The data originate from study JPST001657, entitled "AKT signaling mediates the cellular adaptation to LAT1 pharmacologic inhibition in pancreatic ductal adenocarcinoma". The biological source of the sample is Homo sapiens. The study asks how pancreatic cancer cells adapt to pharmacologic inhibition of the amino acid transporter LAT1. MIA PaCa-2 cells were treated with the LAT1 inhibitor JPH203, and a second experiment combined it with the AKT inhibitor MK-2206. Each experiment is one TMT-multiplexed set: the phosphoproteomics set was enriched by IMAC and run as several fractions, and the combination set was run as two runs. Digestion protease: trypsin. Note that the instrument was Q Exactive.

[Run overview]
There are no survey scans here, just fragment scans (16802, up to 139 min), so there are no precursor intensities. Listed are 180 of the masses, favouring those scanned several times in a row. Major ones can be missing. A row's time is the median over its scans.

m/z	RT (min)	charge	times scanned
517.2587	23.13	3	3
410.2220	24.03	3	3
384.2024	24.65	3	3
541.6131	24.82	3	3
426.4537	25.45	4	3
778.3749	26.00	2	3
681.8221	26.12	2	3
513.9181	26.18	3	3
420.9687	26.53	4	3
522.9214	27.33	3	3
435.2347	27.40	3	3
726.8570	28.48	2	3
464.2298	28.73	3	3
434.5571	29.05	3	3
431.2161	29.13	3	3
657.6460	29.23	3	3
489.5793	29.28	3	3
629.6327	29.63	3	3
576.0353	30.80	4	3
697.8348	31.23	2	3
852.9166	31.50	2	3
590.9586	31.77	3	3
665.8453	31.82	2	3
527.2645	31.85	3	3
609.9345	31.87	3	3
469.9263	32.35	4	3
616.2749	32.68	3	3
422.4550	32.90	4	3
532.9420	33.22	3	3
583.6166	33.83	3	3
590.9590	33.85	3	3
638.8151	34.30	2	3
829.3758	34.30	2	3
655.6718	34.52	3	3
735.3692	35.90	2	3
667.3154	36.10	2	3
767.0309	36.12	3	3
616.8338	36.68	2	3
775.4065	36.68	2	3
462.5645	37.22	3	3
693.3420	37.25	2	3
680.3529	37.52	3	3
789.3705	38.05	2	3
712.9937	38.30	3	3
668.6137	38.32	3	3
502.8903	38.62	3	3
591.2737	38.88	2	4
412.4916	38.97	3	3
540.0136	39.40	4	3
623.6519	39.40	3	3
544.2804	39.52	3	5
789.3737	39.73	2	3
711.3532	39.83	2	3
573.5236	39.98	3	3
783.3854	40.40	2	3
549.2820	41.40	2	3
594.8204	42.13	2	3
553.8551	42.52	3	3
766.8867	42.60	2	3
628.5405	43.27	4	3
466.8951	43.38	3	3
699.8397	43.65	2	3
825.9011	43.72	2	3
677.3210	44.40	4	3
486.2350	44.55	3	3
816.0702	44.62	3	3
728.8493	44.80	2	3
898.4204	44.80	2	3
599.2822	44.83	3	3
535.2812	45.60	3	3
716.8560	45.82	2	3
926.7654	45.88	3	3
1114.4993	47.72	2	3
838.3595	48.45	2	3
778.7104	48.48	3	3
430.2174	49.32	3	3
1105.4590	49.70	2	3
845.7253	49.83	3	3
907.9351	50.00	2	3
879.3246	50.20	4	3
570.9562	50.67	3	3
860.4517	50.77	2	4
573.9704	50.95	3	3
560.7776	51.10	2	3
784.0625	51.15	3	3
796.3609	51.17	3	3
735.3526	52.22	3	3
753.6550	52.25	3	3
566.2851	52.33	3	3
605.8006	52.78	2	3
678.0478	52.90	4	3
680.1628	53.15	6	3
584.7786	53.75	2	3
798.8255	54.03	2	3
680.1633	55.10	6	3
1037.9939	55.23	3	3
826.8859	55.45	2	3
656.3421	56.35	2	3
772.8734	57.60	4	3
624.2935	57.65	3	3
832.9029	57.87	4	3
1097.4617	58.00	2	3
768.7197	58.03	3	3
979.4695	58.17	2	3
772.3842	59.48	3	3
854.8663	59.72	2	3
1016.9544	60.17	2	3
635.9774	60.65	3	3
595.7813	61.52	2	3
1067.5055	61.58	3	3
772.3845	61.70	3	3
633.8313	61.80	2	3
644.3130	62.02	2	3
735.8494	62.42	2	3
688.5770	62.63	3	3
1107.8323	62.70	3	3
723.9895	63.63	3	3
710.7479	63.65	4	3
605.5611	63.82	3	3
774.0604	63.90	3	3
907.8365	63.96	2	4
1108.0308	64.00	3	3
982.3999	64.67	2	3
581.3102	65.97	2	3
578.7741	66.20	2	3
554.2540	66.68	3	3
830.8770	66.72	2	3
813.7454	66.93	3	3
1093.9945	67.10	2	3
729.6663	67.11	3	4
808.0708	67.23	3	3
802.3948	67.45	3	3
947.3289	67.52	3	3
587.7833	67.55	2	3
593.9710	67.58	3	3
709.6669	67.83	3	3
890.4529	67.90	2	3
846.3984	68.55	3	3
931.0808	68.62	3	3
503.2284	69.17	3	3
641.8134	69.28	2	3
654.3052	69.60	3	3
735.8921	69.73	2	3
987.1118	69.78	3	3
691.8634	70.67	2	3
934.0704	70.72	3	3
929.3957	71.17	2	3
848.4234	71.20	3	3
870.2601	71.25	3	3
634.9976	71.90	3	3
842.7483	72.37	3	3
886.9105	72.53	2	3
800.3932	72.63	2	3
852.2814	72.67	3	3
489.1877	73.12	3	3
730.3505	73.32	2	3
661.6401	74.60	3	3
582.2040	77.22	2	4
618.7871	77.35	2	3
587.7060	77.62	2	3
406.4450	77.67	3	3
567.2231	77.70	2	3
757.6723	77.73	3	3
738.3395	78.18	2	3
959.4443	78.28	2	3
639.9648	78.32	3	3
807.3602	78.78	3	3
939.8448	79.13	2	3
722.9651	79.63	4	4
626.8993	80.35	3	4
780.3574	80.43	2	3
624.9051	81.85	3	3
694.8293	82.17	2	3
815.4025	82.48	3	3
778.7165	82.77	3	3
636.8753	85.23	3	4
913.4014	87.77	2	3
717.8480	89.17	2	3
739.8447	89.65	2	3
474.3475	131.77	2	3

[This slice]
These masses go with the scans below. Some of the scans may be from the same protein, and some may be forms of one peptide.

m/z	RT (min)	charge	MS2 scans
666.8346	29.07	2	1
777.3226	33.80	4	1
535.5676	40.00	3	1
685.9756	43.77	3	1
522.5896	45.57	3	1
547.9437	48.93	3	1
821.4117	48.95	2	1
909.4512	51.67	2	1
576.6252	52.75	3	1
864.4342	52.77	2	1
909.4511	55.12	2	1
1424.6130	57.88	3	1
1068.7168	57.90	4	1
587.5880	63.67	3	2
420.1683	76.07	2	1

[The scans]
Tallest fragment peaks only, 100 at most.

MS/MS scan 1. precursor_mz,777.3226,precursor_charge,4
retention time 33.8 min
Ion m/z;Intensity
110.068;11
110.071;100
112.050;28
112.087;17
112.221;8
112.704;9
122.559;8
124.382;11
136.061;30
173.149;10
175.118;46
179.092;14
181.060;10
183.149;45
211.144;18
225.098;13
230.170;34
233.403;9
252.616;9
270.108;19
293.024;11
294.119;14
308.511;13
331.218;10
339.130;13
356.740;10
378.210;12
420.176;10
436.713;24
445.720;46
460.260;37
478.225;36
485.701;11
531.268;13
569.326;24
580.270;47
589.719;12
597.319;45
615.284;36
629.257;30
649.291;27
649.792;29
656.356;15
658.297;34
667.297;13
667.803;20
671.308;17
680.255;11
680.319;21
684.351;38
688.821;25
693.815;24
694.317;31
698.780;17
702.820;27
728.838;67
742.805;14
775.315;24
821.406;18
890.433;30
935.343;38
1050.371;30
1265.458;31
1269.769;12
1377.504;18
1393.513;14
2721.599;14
First choice: [TMT6plex]-TEHSHS[Phospho]PGDSSAPIQNTDC[Carbamidomethyl]C[Carbamidomethyl]HSSER as its M+1 isotope (confidence 98%)
Protein: Zinc finger protein Rlf (RLF, Q13129)
Peak labels:
175.118: y1 +R
478.225: y4 +SSE
615.284: y5 +H
775.315: y6 +C[Carbamidomethyl]
935.343: y7 +C[Carbamidomethyl]
1050.371: y8 +D
1265.458: y10 +NT
1393.513: y11 +Q
331.218: b1 +[TMT6plex]-T
460.260: b2 +E
597.319: b3 +H
684.351: b4 +S
821.406: b5 +H
629.257: b9²⁺
890.433: b6-H3PO4
445.720: b6-H3PO4²⁺
485.701: b6-H2O²⁺
580.270: b9-H3PO4²⁺
667.297: b11-H3PO4²⁺
702.820: b12-H3PO4²⁺
742.805: b12-H2O²⁺
569.326: a3
656.356: a4
183.149: int(PI-CO)
211.144: int(PI)
225.098: int(HS)
270.108: int(PGD)
110.071: immonium H
112.087: immonium R-NH3
230.170: tag ion
667.803: b11-H3PO4²⁺ isotope

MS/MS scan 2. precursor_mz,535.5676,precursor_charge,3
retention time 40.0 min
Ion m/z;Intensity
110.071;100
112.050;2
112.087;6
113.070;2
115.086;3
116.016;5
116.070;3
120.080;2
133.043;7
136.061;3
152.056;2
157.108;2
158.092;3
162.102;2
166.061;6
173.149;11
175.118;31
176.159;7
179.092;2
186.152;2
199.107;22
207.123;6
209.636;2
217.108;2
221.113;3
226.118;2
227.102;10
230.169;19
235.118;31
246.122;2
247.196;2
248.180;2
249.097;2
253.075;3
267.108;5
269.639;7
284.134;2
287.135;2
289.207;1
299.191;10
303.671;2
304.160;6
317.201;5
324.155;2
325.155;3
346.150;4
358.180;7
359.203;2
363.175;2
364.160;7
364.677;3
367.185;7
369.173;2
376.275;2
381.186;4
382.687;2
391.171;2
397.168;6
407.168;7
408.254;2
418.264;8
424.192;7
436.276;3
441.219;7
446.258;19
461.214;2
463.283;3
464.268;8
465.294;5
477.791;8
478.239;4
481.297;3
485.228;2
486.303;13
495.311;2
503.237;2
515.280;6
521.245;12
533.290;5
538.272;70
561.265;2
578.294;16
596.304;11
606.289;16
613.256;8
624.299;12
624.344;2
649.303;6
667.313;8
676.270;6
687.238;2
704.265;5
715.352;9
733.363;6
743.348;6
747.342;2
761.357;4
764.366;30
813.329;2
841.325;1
First choice: [TMT6plex]-S[Phospho]FC[Carbamidomethyl]HPEPHER (confidence 99%)
Protein: Transmembrane protein 94 (TMEM94, Q12767)
Peak labels:
175.118: y1 +R
304.160: y2 +E
441.219: y3 +H
221.113: y3²⁺
538.272: y4 +P
269.639: y4²⁺
667.313: y5 +E
764.366: y6 +P
382.687: y6²⁺
397.168: b1 +[TMT6plex]-S[Phospho]
704.265: b3 +FC[Carbamidomethyl]
841.325: b4 +H
157.108: y1-H2O
158.092: y1-NH3
287.135: y2-NH3
424.192: y3-NH3
521.245: y4-NH3
649.303: y5-H2O
325.155: y5-H2O²⁺
747.342: y6-NH3
446.258: b2-H3PO4
606.289: b3-H3PO4
743.348: b4-H3PO4
485.228: b6-H3PO4²⁺
369.173: a1
676.270: a3
813.329: a4
199.107: int(PE-CO)
207.123: int(HP-CO)
227.102: int(PE)
235.118: int(HP)
249.097: int(HE-H2O)
267.108: int(HE)
324.155: int(PEP)
346.150: int(HPE-H2O)
364.160: int(HPE)
461.214: int(HPEP)
110.071: immonium H
112.087: immonium R-NH3
120.080: immonium F
133.043: immonium C(cam)
230.169: tag ion

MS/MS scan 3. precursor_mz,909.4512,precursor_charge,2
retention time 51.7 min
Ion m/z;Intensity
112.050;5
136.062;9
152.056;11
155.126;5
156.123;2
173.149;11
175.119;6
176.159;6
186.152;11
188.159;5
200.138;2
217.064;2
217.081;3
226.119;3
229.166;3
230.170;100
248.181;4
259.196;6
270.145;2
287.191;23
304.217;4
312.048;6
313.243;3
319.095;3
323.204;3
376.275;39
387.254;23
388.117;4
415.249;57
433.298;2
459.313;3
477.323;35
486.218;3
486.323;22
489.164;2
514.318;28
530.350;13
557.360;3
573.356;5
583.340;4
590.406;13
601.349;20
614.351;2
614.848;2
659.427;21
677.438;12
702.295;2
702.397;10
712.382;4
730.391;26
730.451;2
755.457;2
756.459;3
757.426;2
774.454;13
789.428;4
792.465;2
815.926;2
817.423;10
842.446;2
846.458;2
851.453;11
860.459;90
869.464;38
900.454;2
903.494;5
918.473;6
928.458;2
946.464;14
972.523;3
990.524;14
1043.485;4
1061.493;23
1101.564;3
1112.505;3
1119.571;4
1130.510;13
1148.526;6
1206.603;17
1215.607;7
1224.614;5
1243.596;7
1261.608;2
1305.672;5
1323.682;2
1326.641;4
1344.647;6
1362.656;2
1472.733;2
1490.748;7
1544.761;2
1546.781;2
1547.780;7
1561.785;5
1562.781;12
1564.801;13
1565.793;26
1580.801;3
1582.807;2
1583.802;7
First choice: [TMT6plex]-GQVSESEDS[Phospho]ITK[TMT6plex] (confidence 98%)
Protein: Chromosome-associated kinesin KIF4A (KIF4A, O95239)
Peak labels:
376.275: y1 +K[TMT6plex]
477.323: y2 +T
590.406: y3 +I
287.191: b1 +[TMT6plex]-G
415.249: b2 +Q
514.318: b3 +V
601.349: b4 +S
730.391: b5 +E
817.423: b6 +S
946.464: b7 +E
1061.493: b8 +D
459.313: y2-H2O
659.427: y4-H3PO4
774.454: y5-H3PO4
903.494: y6-H3PO4
990.524: y7-H3PO4
1119.571: y8-H3PO4
1206.603: y9-H3PO4
1305.672: y10-H3PO4
583.340: b4-H2O
712.382: b5-H2O
928.458: b7-H2O
1043.485: b8-H2O
1130.510: b9-H3PO4
1243.596: b10-H3PO4
1344.647: b11-H3PO4
259.196: a1
387.254: a2
486.323: a3
573.356: a4
702.397: a5
789.428: a6
918.473: a7
860.459: parent-H3PO4²⁺
217.081: int(SE)
230.170: tag ion

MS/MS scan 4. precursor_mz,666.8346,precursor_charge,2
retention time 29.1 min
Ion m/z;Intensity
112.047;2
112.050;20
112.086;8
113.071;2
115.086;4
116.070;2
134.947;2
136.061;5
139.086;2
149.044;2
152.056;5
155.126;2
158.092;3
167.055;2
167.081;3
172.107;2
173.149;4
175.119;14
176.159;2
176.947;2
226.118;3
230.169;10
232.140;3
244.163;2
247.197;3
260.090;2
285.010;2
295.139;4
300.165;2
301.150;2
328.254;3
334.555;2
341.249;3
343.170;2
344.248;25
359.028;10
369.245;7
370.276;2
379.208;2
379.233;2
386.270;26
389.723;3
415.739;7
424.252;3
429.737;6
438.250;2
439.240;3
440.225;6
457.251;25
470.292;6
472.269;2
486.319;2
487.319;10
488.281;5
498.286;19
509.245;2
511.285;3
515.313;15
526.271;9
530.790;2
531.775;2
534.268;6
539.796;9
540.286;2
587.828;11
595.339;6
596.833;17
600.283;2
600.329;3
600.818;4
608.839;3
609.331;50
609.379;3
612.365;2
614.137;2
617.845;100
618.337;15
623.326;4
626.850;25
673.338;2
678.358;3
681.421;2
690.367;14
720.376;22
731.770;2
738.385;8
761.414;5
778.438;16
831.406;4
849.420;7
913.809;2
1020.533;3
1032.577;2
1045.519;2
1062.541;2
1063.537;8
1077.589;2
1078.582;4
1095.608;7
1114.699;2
First choice: [TMT6plex]-REPPS[Phospho]PQGR (confidence 99%)
Protein: MAP kinase-activating death domain protein (MADD, Q8WXG6)
Peak labels:
175.119: y1 +R
232.140: y2 +G
457.251: y4 +PQ
386.270: b1 +[TMT6plex]-R
515.313: b2 +E
612.365: b3 +P
158.092: y1-NH3
343.170: y3-NH3
439.240: y4-H2O
440.225: y4-NH3
526.271: y5-H3PO4
623.326: y6-H3PO4
720.376: y7-H3PO4
849.420: y8-H3PO4
498.286: b2-NH3
595.339: b3-NH3
778.438: b5-H3PO4
389.723: b5-H3PO4²⁺
438.250: b6-H3PO4²⁺
530.790: b8-H3PO4²⁺
487.319: a2
617.845: parent-H3PO4²⁺
226.118: int(PQ)
112.086: immonium R-NH3
230.169: tag ion

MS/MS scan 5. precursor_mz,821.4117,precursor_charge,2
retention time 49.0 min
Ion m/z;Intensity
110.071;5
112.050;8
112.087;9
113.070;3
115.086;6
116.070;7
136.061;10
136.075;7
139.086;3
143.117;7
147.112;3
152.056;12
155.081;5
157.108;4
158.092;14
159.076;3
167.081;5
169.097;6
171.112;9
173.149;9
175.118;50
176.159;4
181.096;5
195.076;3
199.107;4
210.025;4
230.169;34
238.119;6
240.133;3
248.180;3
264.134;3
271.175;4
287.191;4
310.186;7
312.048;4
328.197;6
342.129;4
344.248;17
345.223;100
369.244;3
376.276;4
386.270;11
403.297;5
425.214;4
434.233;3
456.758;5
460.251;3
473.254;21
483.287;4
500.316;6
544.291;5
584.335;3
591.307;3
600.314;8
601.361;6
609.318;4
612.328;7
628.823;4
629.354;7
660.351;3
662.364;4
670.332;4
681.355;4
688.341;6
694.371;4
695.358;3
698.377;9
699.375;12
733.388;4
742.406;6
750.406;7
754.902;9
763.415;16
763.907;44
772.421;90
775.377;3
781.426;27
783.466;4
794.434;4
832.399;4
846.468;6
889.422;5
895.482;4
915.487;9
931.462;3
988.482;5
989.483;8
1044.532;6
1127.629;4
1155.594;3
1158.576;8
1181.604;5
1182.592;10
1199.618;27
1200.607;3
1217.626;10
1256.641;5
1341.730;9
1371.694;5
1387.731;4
First choice: [TMT6plex]-RNES[Phospho]LTATDGLR (confidence 98%)
Protein: SH3 and PX domain-containing protein 2A (SH3PXD2A, Q5TCZ1)
Peak labels:
175.118: y1 +R
345.223: y3 +GL
460.251: y4 +D
733.388: y7 +TAT
846.468: y8 +L
386.270: b1 +[TMT6plex]-R
500.316: b2 +N
629.354: b3 +E
157.108: y1-H2O
158.092: y1-NH3
271.175: y2-NH3
328.197: y3-NH3
915.487: y9-H3PO4
1044.532: y10-H3PO4
1158.576: y11-H3PO4
483.287: b2-NH3
612.328: b3-NH3
698.377: b4-H3PO4
456.758: b6-H3PO4²⁺
1199.618: b9-H3PO4
600.314: b9-H3PO4²⁺
1256.641: b10-H3PO4
628.823: b10-H3PO4²⁺
601.361: a3
772.421: parent-H3PO4²⁺
143.117: int(GL-CO)
171.112: int(GL)
112.087: immonium R-NH3
230.169: tag ion

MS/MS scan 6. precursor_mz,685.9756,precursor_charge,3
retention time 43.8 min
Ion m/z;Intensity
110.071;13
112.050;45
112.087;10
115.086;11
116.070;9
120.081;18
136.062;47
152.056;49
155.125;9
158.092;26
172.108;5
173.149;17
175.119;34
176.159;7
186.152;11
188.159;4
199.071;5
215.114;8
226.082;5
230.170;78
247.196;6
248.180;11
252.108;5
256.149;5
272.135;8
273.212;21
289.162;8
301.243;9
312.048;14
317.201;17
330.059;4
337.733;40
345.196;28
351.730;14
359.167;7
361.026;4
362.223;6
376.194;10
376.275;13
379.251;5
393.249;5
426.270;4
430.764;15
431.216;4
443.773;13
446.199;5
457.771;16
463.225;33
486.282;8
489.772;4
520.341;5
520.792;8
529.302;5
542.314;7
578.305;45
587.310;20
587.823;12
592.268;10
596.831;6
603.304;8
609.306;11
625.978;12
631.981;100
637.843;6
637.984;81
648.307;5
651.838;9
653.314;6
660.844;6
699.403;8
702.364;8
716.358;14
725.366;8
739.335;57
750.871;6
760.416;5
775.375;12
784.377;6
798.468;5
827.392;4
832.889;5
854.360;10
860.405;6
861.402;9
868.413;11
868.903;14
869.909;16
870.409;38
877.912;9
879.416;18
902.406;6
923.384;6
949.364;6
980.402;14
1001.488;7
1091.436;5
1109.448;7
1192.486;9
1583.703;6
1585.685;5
First choice: [TMT6plex]-DK[TMT6plex]M[Oxidation]EGS[Phospho]DFESSGGR (confidence 99%)
Protein: Inhibitor of growth protein 5 (ING5, Q8WYH8)
Peak labels:
175.119: y1 +R
289.162: y3 +GG
376.194: y4 +S
463.225: y5 +S
592.268: y6 +E
739.335: y7 +F
854.360: y8 +D
345.196: b1 +[TMT6plex]-D
351.730: b2²⁺ +K[TMT6plex]
489.772: b4²⁺ +M[Oxidation]E
158.092: y1-NH3
215.114: y2-NH3
272.135: y3-NH3
359.167: y4-NH3
446.199: y5-NH3
923.384: y9-H3PO4
980.402: y10-H3PO4
1109.448: y11-H3PO4
317.201: a1
653.314: parent-H3PO4³⁺
112.087: immonium R-NH3
120.081: immonium F
230.170: tag ion

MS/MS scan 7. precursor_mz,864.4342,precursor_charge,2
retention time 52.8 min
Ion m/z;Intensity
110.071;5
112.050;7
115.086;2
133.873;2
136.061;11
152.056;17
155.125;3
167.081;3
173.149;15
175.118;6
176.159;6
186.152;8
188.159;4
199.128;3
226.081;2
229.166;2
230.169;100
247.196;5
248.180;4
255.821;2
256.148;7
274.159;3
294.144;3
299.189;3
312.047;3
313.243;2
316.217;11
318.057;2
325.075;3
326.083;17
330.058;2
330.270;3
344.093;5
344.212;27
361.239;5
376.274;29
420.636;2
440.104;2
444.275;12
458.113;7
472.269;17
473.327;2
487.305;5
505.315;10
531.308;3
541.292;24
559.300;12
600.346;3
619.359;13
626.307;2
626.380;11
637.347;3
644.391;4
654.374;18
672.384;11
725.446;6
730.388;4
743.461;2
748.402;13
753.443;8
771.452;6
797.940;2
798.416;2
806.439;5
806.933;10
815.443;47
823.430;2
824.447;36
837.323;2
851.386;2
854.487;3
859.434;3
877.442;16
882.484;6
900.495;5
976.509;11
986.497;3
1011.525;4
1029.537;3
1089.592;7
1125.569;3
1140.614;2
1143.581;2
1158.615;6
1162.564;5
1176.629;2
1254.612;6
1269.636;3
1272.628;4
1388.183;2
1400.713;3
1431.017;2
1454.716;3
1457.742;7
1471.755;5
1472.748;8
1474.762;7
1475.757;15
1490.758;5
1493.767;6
First choice: [TMT6plex]-NQS[Phospho]LVEENEK[TMT6plex] (confidence 99%)
Protein: Chromosome-associated kinesin KIF4A (KIF4A, O95239) (or a close relative)
Peak labels:
376.274: y1 +K[TMT6plex]
505.315: y2 +E
619.359: y3 +N
748.402: y4 +E
877.442: y5 +E
976.509: y6 +V
1089.592: y7 +L
344.212: b1 +[TMT6plex]-N
472.269: b2 +Q
487.305: y2-H2O
730.388: y4-H2O
859.434: y5-H2O
1158.615: y8-H3PO4
541.292: b3-H3PO4
654.374: b4-H3PO4
753.443: b5-H3PO4
882.484: b6-H3PO4
1011.525: b7-H3PO4
1125.569: b8-H3PO4
1254.612: b9-H3PO4
316.217: a1
444.275: a2
815.443: parent-H3PO4²⁺
230.169: tag ion

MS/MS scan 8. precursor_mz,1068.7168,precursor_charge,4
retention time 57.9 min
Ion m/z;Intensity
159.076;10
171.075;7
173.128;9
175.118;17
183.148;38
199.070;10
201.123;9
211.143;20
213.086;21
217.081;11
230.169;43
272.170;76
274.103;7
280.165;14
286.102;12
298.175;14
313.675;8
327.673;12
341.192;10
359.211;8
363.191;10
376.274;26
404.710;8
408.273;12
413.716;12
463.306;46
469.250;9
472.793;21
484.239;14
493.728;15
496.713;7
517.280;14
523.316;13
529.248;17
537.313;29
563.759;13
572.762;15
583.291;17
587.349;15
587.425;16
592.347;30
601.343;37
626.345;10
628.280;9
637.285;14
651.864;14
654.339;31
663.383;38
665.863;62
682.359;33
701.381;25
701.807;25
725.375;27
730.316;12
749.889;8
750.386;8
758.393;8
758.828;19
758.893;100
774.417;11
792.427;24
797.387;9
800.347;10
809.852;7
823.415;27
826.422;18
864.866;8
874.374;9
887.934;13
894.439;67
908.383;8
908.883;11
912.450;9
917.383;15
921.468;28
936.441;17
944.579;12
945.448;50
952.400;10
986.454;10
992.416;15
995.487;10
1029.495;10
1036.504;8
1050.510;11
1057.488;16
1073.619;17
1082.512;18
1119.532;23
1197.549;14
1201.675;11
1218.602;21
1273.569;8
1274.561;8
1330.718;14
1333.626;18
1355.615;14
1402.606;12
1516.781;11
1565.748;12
First choice: [TMT6plex]-EGTHATC[Carbamidomethyl]ASEEGGTESSESGSSLQPLSADSTPDVNQS[Phospho]PR (confidence 99%)
Protein: MAP kinase-activating death domain protein (MADD, Q8WXG6)
Peak labels:
175.118: y1 +R
272.170: y2 +P
992.416: y8
496.713: y8²⁺
359.211: b1 +[TMT6plex]-E
517.280: b3 +GT
654.339: b4 +H
327.673: b4²⁺
725.375: b5 +A
363.191: b5²⁺
826.422: b6 +T
413.716: b6²⁺
986.454: b7 +C[Carbamidomethyl]
493.728: b7²⁺
1057.488: b8 +A
529.248: b8²⁺
572.762: b9²⁺ +S
1273.569: b10 +E
637.285: b10²⁺
1402.606: b11 +E
701.807: b11²⁺
730.316: b12²⁺ +G
758.828: b13²⁺ +G
917.383: b16²⁺ +TES
341.192: y3-H3PO4
469.250: y4-H3PO4
583.291: y5-H3PO4
682.359: y6-H3PO4
797.387: y7-H3PO4
894.439: y8-H3PO4
995.487: y9-H3PO4
1082.512: y10-H3PO4
1197.549: y11-H3PO4
1355.615: y13-H3PO4
1565.748: y15-H3PO4
404.710: b6-H2O²⁺
563.759: b9-H2O²⁺
628.280: b10-H2O²⁺
800.347: b14-H2O²⁺
864.866: b15-H2O²⁺
908.383: b16-H2O²⁺
626.345: a4
1029.495: a8
274.103: int(ESG)
280.165: int(PLS-H2O)
298.175: int(PLS)
484.239: int(PLSAD)
230.169: tag ion
908.883: b16-H2O²⁺ isotope

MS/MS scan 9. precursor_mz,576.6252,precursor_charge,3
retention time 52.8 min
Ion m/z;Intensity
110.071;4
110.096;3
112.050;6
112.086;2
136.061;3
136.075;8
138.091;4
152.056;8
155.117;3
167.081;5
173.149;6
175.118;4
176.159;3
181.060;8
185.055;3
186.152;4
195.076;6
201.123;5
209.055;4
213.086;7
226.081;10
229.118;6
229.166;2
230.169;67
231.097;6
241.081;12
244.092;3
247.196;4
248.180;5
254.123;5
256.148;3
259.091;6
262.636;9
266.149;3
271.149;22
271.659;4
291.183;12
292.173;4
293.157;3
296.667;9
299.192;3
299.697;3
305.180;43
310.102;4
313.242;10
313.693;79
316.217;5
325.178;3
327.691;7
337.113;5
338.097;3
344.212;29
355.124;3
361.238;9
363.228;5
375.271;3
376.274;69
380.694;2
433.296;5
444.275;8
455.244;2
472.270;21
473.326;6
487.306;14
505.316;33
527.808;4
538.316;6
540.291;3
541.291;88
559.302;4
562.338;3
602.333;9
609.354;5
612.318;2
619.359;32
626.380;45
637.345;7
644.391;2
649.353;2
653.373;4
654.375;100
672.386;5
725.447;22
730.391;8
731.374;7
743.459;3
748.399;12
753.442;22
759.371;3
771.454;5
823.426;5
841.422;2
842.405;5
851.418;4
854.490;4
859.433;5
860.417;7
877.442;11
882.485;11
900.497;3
The same neutral mass as scan 7, at another charge and at about the same time. Shared peaks include that scan's b1, b2, y1, y2, y3, y4 and y5.
First choice: [TMT6plex]-NQS[Phospho]LVEENEK[TMT6plex] (confidence 99%)
Protein: Chromosome-associated kinesin KIF4A (KIF4A, O95239) (or a close relative)
Peak labels:
376.274: y1 +K[TMT6plex]
505.316: y2 +E
619.359: y3 +N
748.399: y4 +E
877.442: y5 +E
344.212: b1 +[TMT6plex]-N
472.270: b2 +Q
851.418: b5 +S[Phospho]LV
487.306: y2-H2O
602.333: y3-NH3
730.391: y4-H2O
731.374: y4-NH3
859.433: y5-H2O
860.417: y5-NH3
455.244: b2-NH3
541.291: b3-H3PO4
654.375: b4-H3PO4
753.442: b5-H3PO4
882.485: b6-H3PO4
316.217: a1
444.275: a2
823.426: a5
201.123: int(VE-CO)
226.081: int(EN-H2O)
229.118: int(VE)
231.097: int(EE-CO)
241.081: int(EE-H2O)
244.092: int(EN)
259.091: int(EE)
230.169: tag ion

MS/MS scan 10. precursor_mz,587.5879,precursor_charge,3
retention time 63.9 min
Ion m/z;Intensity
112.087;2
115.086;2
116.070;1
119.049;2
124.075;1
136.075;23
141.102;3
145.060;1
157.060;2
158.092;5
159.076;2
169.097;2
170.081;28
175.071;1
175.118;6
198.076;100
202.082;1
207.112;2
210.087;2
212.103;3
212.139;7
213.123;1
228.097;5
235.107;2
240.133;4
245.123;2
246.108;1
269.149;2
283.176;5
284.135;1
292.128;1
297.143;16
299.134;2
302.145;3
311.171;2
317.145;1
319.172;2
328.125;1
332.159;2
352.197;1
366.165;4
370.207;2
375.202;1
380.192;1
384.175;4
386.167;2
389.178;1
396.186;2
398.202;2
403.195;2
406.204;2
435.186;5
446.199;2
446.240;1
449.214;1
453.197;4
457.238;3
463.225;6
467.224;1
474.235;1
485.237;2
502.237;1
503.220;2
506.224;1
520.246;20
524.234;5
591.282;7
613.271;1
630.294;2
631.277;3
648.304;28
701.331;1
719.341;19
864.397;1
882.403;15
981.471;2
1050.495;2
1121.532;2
First choice: no confident match

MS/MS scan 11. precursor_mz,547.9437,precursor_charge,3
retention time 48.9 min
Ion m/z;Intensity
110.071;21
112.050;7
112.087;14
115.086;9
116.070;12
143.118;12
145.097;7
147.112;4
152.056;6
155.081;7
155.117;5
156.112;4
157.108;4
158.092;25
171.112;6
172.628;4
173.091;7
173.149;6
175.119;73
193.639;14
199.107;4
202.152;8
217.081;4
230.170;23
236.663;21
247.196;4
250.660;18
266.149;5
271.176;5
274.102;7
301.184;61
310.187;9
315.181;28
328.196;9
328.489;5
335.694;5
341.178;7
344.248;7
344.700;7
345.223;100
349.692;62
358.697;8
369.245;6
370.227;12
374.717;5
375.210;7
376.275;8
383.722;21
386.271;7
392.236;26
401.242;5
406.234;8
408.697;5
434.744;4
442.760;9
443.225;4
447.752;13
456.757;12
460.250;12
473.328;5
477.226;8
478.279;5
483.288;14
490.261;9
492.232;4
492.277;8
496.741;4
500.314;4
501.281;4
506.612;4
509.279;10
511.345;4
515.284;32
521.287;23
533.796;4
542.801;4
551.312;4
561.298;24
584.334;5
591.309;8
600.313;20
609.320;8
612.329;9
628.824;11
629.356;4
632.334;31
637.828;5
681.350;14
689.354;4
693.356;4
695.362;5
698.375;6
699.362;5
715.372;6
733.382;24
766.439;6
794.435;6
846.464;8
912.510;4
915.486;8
The same neutral mass as scan 5, at another charge and at about the same time. Recurring here: scan 5's b1, b2, b3, y1, y3, y4, y7 and y8.
First choice: [TMT6plex]-RNES[Phospho]LTATDGLR (confidence 99%)
Protein: SH3 and PX domain-containing protein 2A (SH3PXD2A, Q5TCZ1)
Peak labels:
175.119: y1 +R
345.223: y3 +GL
460.250: y4 +D
561.298: y5 +T
632.334: y6 +A
733.382: y7 +T
846.464: y8 +L
386.271: b1 +[TMT6plex]-R
193.639: b1²⁺
500.314: b2 +N
250.660: b2²⁺
629.356: b3 +E
315.181: b3²⁺
157.108: y1-H2O
158.092: y1-NH3
271.176: y2-NH3
328.196: y3-NH3
443.225: y4-NH3
715.372: y7-H2O
915.486: y9-H3PO4
483.288: b2-NH3
612.329: b3-NH3
698.375: b4-H3PO4
349.692: b4-H3PO4²⁺
406.234: b5-H3PO4²⁺
912.510: b6-H3PO4
456.757: b6-H3PO4²⁺
496.741: b6-H2O²⁺
492.277: b7-H3PO4²⁺
542.801: b8-H3PO4²⁺
600.313: b9-H3PO4²⁺
628.824: b10-H3PO4²⁺
515.284: parent-H3PO4³⁺
143.118: int(GL-CO)
145.097: int(TA-CO)
155.081: int(TA-H2O)
171.112: int(GL)
173.091: int(TA)
217.081: int(TD)
274.102: int(TDG)
112.087: immonium R-NH3
230.170: tag ion

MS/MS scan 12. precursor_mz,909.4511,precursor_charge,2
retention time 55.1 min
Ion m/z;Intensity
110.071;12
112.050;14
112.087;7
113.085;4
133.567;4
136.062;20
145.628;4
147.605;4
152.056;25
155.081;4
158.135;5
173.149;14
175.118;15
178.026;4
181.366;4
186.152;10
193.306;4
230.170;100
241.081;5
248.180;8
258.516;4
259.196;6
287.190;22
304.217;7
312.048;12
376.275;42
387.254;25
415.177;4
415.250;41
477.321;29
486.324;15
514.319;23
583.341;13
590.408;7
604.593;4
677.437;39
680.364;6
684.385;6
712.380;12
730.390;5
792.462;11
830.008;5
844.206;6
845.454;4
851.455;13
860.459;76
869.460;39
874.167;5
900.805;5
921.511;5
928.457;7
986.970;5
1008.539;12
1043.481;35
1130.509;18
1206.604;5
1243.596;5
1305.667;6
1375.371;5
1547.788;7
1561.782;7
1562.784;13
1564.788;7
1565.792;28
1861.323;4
Same precursor as scan 3, but 3 min later. A modification may sit on another residue here, which would move the fragments between the two sites. The peaks in common include scan 3's b1, b2, b3, y1, y2 and y3.
First choice: [TMT6plex]-GQVS[Phospho]ESEDSITK[TMT6plex] (confidence 85%); or [TMT6plex]-GQVSES[Phospho]EDSITK[TMT6plex] (confidence 15%)
The site of the modification is ambiguous.
Protein: Chromosome-associated kinesin KIF4A (KIF4A, O95239)
Peak labels (best match):
376.275: y1 +K[TMT6plex]
477.321: y2 +T
590.408: y3 +I
677.437: y4 +S
792.462: y5 +D
921.511: y6 +E
1008.539: y7 +S
287.190: b1 +[TMT6plex]-G
415.250: b2 +Q
514.319: b3 +V
1206.604: y9-H3PO4
1305.667: y10-H3PO4
583.341: b4-H3PO4
712.380: b5-H3PO4
928.457: b7-H3PO4
1043.481: b8-H3PO4
1130.509: b9-H3PO4
1243.596: b10-H3PO4
259.196: a1
387.254: a2
486.324: a3
860.459: parent-H3PO4²⁺
230.170: tag ion

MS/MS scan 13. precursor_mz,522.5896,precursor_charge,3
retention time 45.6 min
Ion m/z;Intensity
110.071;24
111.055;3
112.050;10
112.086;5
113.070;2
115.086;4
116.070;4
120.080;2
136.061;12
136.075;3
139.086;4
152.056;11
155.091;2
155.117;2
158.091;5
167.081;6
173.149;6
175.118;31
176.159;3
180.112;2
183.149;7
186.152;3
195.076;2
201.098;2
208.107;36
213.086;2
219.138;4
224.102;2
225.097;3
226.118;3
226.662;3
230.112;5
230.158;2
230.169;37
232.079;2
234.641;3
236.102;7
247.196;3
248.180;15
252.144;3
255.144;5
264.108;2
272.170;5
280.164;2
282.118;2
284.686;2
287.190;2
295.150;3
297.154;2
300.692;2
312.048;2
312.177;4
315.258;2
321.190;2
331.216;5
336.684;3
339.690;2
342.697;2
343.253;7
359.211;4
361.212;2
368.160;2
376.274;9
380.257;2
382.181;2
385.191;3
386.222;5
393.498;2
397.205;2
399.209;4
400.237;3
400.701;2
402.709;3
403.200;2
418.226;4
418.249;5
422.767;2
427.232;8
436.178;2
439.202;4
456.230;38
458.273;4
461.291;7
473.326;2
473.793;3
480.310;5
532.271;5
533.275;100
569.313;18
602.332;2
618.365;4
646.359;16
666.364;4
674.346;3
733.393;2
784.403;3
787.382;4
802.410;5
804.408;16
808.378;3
First choice: [TMT6plex]-TSDISS[Phospho]PIGSHR (confidence 98%)
Protein: Zinc finger protein Rlf (RLF, Q13129)
Peak labels:
175.118: y1 +R
312.177: y2 +H
399.209: y3 +S
456.230: y4 +G
569.313: y5 +I
666.364: y6 +P
331.216: b1 +[TMT6plex]-T
418.249: b2 +S
533.275: b3 +D
646.359: b4 +I
733.393: b5 +S
158.091: y1-NH3
295.150: y2-NH3
382.181: y3-NH3
439.202: y4-NH3
400.237: b2-H2O
802.410: b6-H3PO4
618.365: a4
225.097: int(SH)
264.108: int(GSH-H2O)
282.118: int(GSH)
110.071: immonium H
112.086: immonium R-NH3
230.169: tag ion

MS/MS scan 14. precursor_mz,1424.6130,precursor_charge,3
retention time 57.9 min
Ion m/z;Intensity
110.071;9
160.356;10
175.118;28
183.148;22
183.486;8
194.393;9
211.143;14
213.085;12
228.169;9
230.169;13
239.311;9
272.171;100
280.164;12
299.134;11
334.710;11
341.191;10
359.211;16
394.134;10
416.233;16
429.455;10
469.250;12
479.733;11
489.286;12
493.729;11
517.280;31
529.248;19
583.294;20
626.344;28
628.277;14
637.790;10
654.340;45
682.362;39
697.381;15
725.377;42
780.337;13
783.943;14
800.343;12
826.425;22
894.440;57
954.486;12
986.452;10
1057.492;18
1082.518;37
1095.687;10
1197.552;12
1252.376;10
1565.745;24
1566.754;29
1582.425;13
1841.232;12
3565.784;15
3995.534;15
Same neutral mass as scan 8, in a different charge state and at about the same time. Recurring here: scan 8's b5, b6, b7, b7²⁺, b8, b8²⁺, y1 and y2.
First choice: [TMT6plex]-EGTHATC[Carbamidomethyl]ASEEGGTESSESGSSLQPLSADSTPDVNQS[Phospho]PR (confidence 90%)
Protein: MAP kinase-activating death domain protein (MADD, Q8WXG6)
Peak labels:
175.118: y1 +R
272.171: y2 +P
780.337: y6
359.211: b1 +[TMT6plex]-E
416.233: b2 +G
517.280: b3 +T
654.340: b4 +H
725.377: b5 +A
826.425: b6 +T
986.452: b7 +C[Carbamidomethyl]
493.729: b7²⁺
1057.492: b8 +A
529.248: b8²⁺
341.191: y3-H3PO4
469.250: y4-H3PO4
583.294: y5-H3PO4
682.362: y6-H3PO4
894.440: y8-H3PO4
1082.518: y10-H3PO4
1197.552: y11-H3PO4
1565.745: y15-H3PO4
628.277: b10-H2O²⁺
800.343: b14-H2O²⁺
489.286: a3
626.344: a4
697.381: a5
183.148: int(PL-CO)
211.143: int(PL)
213.085: int(PD)
110.071: immonium H
230.169: tag ion
1566.754: y15-H3PO4 isotope

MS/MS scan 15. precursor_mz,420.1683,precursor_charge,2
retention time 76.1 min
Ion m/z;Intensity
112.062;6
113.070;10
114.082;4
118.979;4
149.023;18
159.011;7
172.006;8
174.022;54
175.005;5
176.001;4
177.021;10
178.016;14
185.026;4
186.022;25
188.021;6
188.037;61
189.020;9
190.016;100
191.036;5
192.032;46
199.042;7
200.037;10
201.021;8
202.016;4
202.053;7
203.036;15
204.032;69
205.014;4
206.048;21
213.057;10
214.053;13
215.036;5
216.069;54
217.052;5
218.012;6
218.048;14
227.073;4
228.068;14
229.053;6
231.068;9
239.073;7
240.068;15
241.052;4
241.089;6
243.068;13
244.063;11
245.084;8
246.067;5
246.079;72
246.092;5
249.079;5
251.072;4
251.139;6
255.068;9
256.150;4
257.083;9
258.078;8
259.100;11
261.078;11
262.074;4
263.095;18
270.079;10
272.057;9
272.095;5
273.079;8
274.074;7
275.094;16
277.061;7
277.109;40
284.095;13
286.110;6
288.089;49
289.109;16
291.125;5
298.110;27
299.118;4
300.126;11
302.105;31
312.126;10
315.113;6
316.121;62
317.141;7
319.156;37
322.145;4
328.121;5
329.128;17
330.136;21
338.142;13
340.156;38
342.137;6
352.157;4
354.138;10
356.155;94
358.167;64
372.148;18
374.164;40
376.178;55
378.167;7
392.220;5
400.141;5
First choice: unidentified

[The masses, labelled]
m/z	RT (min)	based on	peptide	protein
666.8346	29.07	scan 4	[TMT6plex]-REPPS[Phospho]PQGR	MADD
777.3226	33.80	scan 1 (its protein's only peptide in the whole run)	[TMT6plex]-TEHSHS[Phospho]PGDSSAPIQNTDC[Carbamidomethyl]C[Carbamidomethyl]HSSER as its M+1 isotope	RLF (rests on one peptide)
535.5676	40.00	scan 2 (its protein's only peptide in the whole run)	[TMT6plex]-S[Phospho]FC[Carbamidomethyl]HPEPHER	TMEM94 (rests on one peptide)
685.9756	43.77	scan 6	[TMT6plex]-DK[TMT6plex]M[Oxidation]EGS[Phospho]DFESSGGR	ING5
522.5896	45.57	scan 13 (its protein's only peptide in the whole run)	[TMT6plex]-TSDISS[Phospho]PIGSHR	RLF (rests on one peptide)
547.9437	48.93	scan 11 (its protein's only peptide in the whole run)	[TMT6plex]-RNES[Phospho]LTATDGLR	SH3PXD2A (rests on one peptide)
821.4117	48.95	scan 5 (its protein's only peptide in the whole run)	[TMT6plex]-RNES[Phospho]LTATDGLR	SH3PXD2A (rests on one peptide)
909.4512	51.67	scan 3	[TMT6plex]-GQVSESEDS[Phospho]ITK[TMT6plex]	KIF4A
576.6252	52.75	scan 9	[TMT6plex]-NQS[Phospho]LVEENEK[TMT6plex]	KIF4A (or a close relative)
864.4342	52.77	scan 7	[TMT6plex]-NQS[Phospho]LVEENEK[TMT6plex]	KIF4A (or a close relative)
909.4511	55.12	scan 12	[TMT6plex]-GQVS[Phospho]ESEDSITK[TMT6plex] (site uncertain)	KIF4A
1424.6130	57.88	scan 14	[TMT6plex]-EGTHATC[Carbamidomethyl]ASEEGGTESSESGSSLQPLSADSTPDVNQS[Phospho]PR	MADD
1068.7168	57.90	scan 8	[TMT6plex]-EGTHATC[Carbamidomethyl]ASEEGGTESSESGSSLQPLSADSTPDVNQS[Phospho]PR	MADD
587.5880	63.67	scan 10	unknown	-
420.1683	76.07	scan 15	unknown	-

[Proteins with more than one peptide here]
- Scans 1 and 13: 2 peptides of Zinc finger protein Rlf (RLF, Q13129). These scans cover residues 1268-1279 and 1623-1647 of its 1914 residues.
- Scans 3, 7, 9 and 12: 2 peptides of Chromosome-associated kinesin KIF4A (KIF4A, O95239). These scans cover residues 392-401 and 807-818 of its 1232 residues. 1 of the peptides could also come from a close relative.
- Scans 4, 8 and 14: 2 peptides of MAP kinase-activating death domain protein (MADD, Q8WXG6). These scans cover residues 120-158 and 926-934 of its 1647 residues.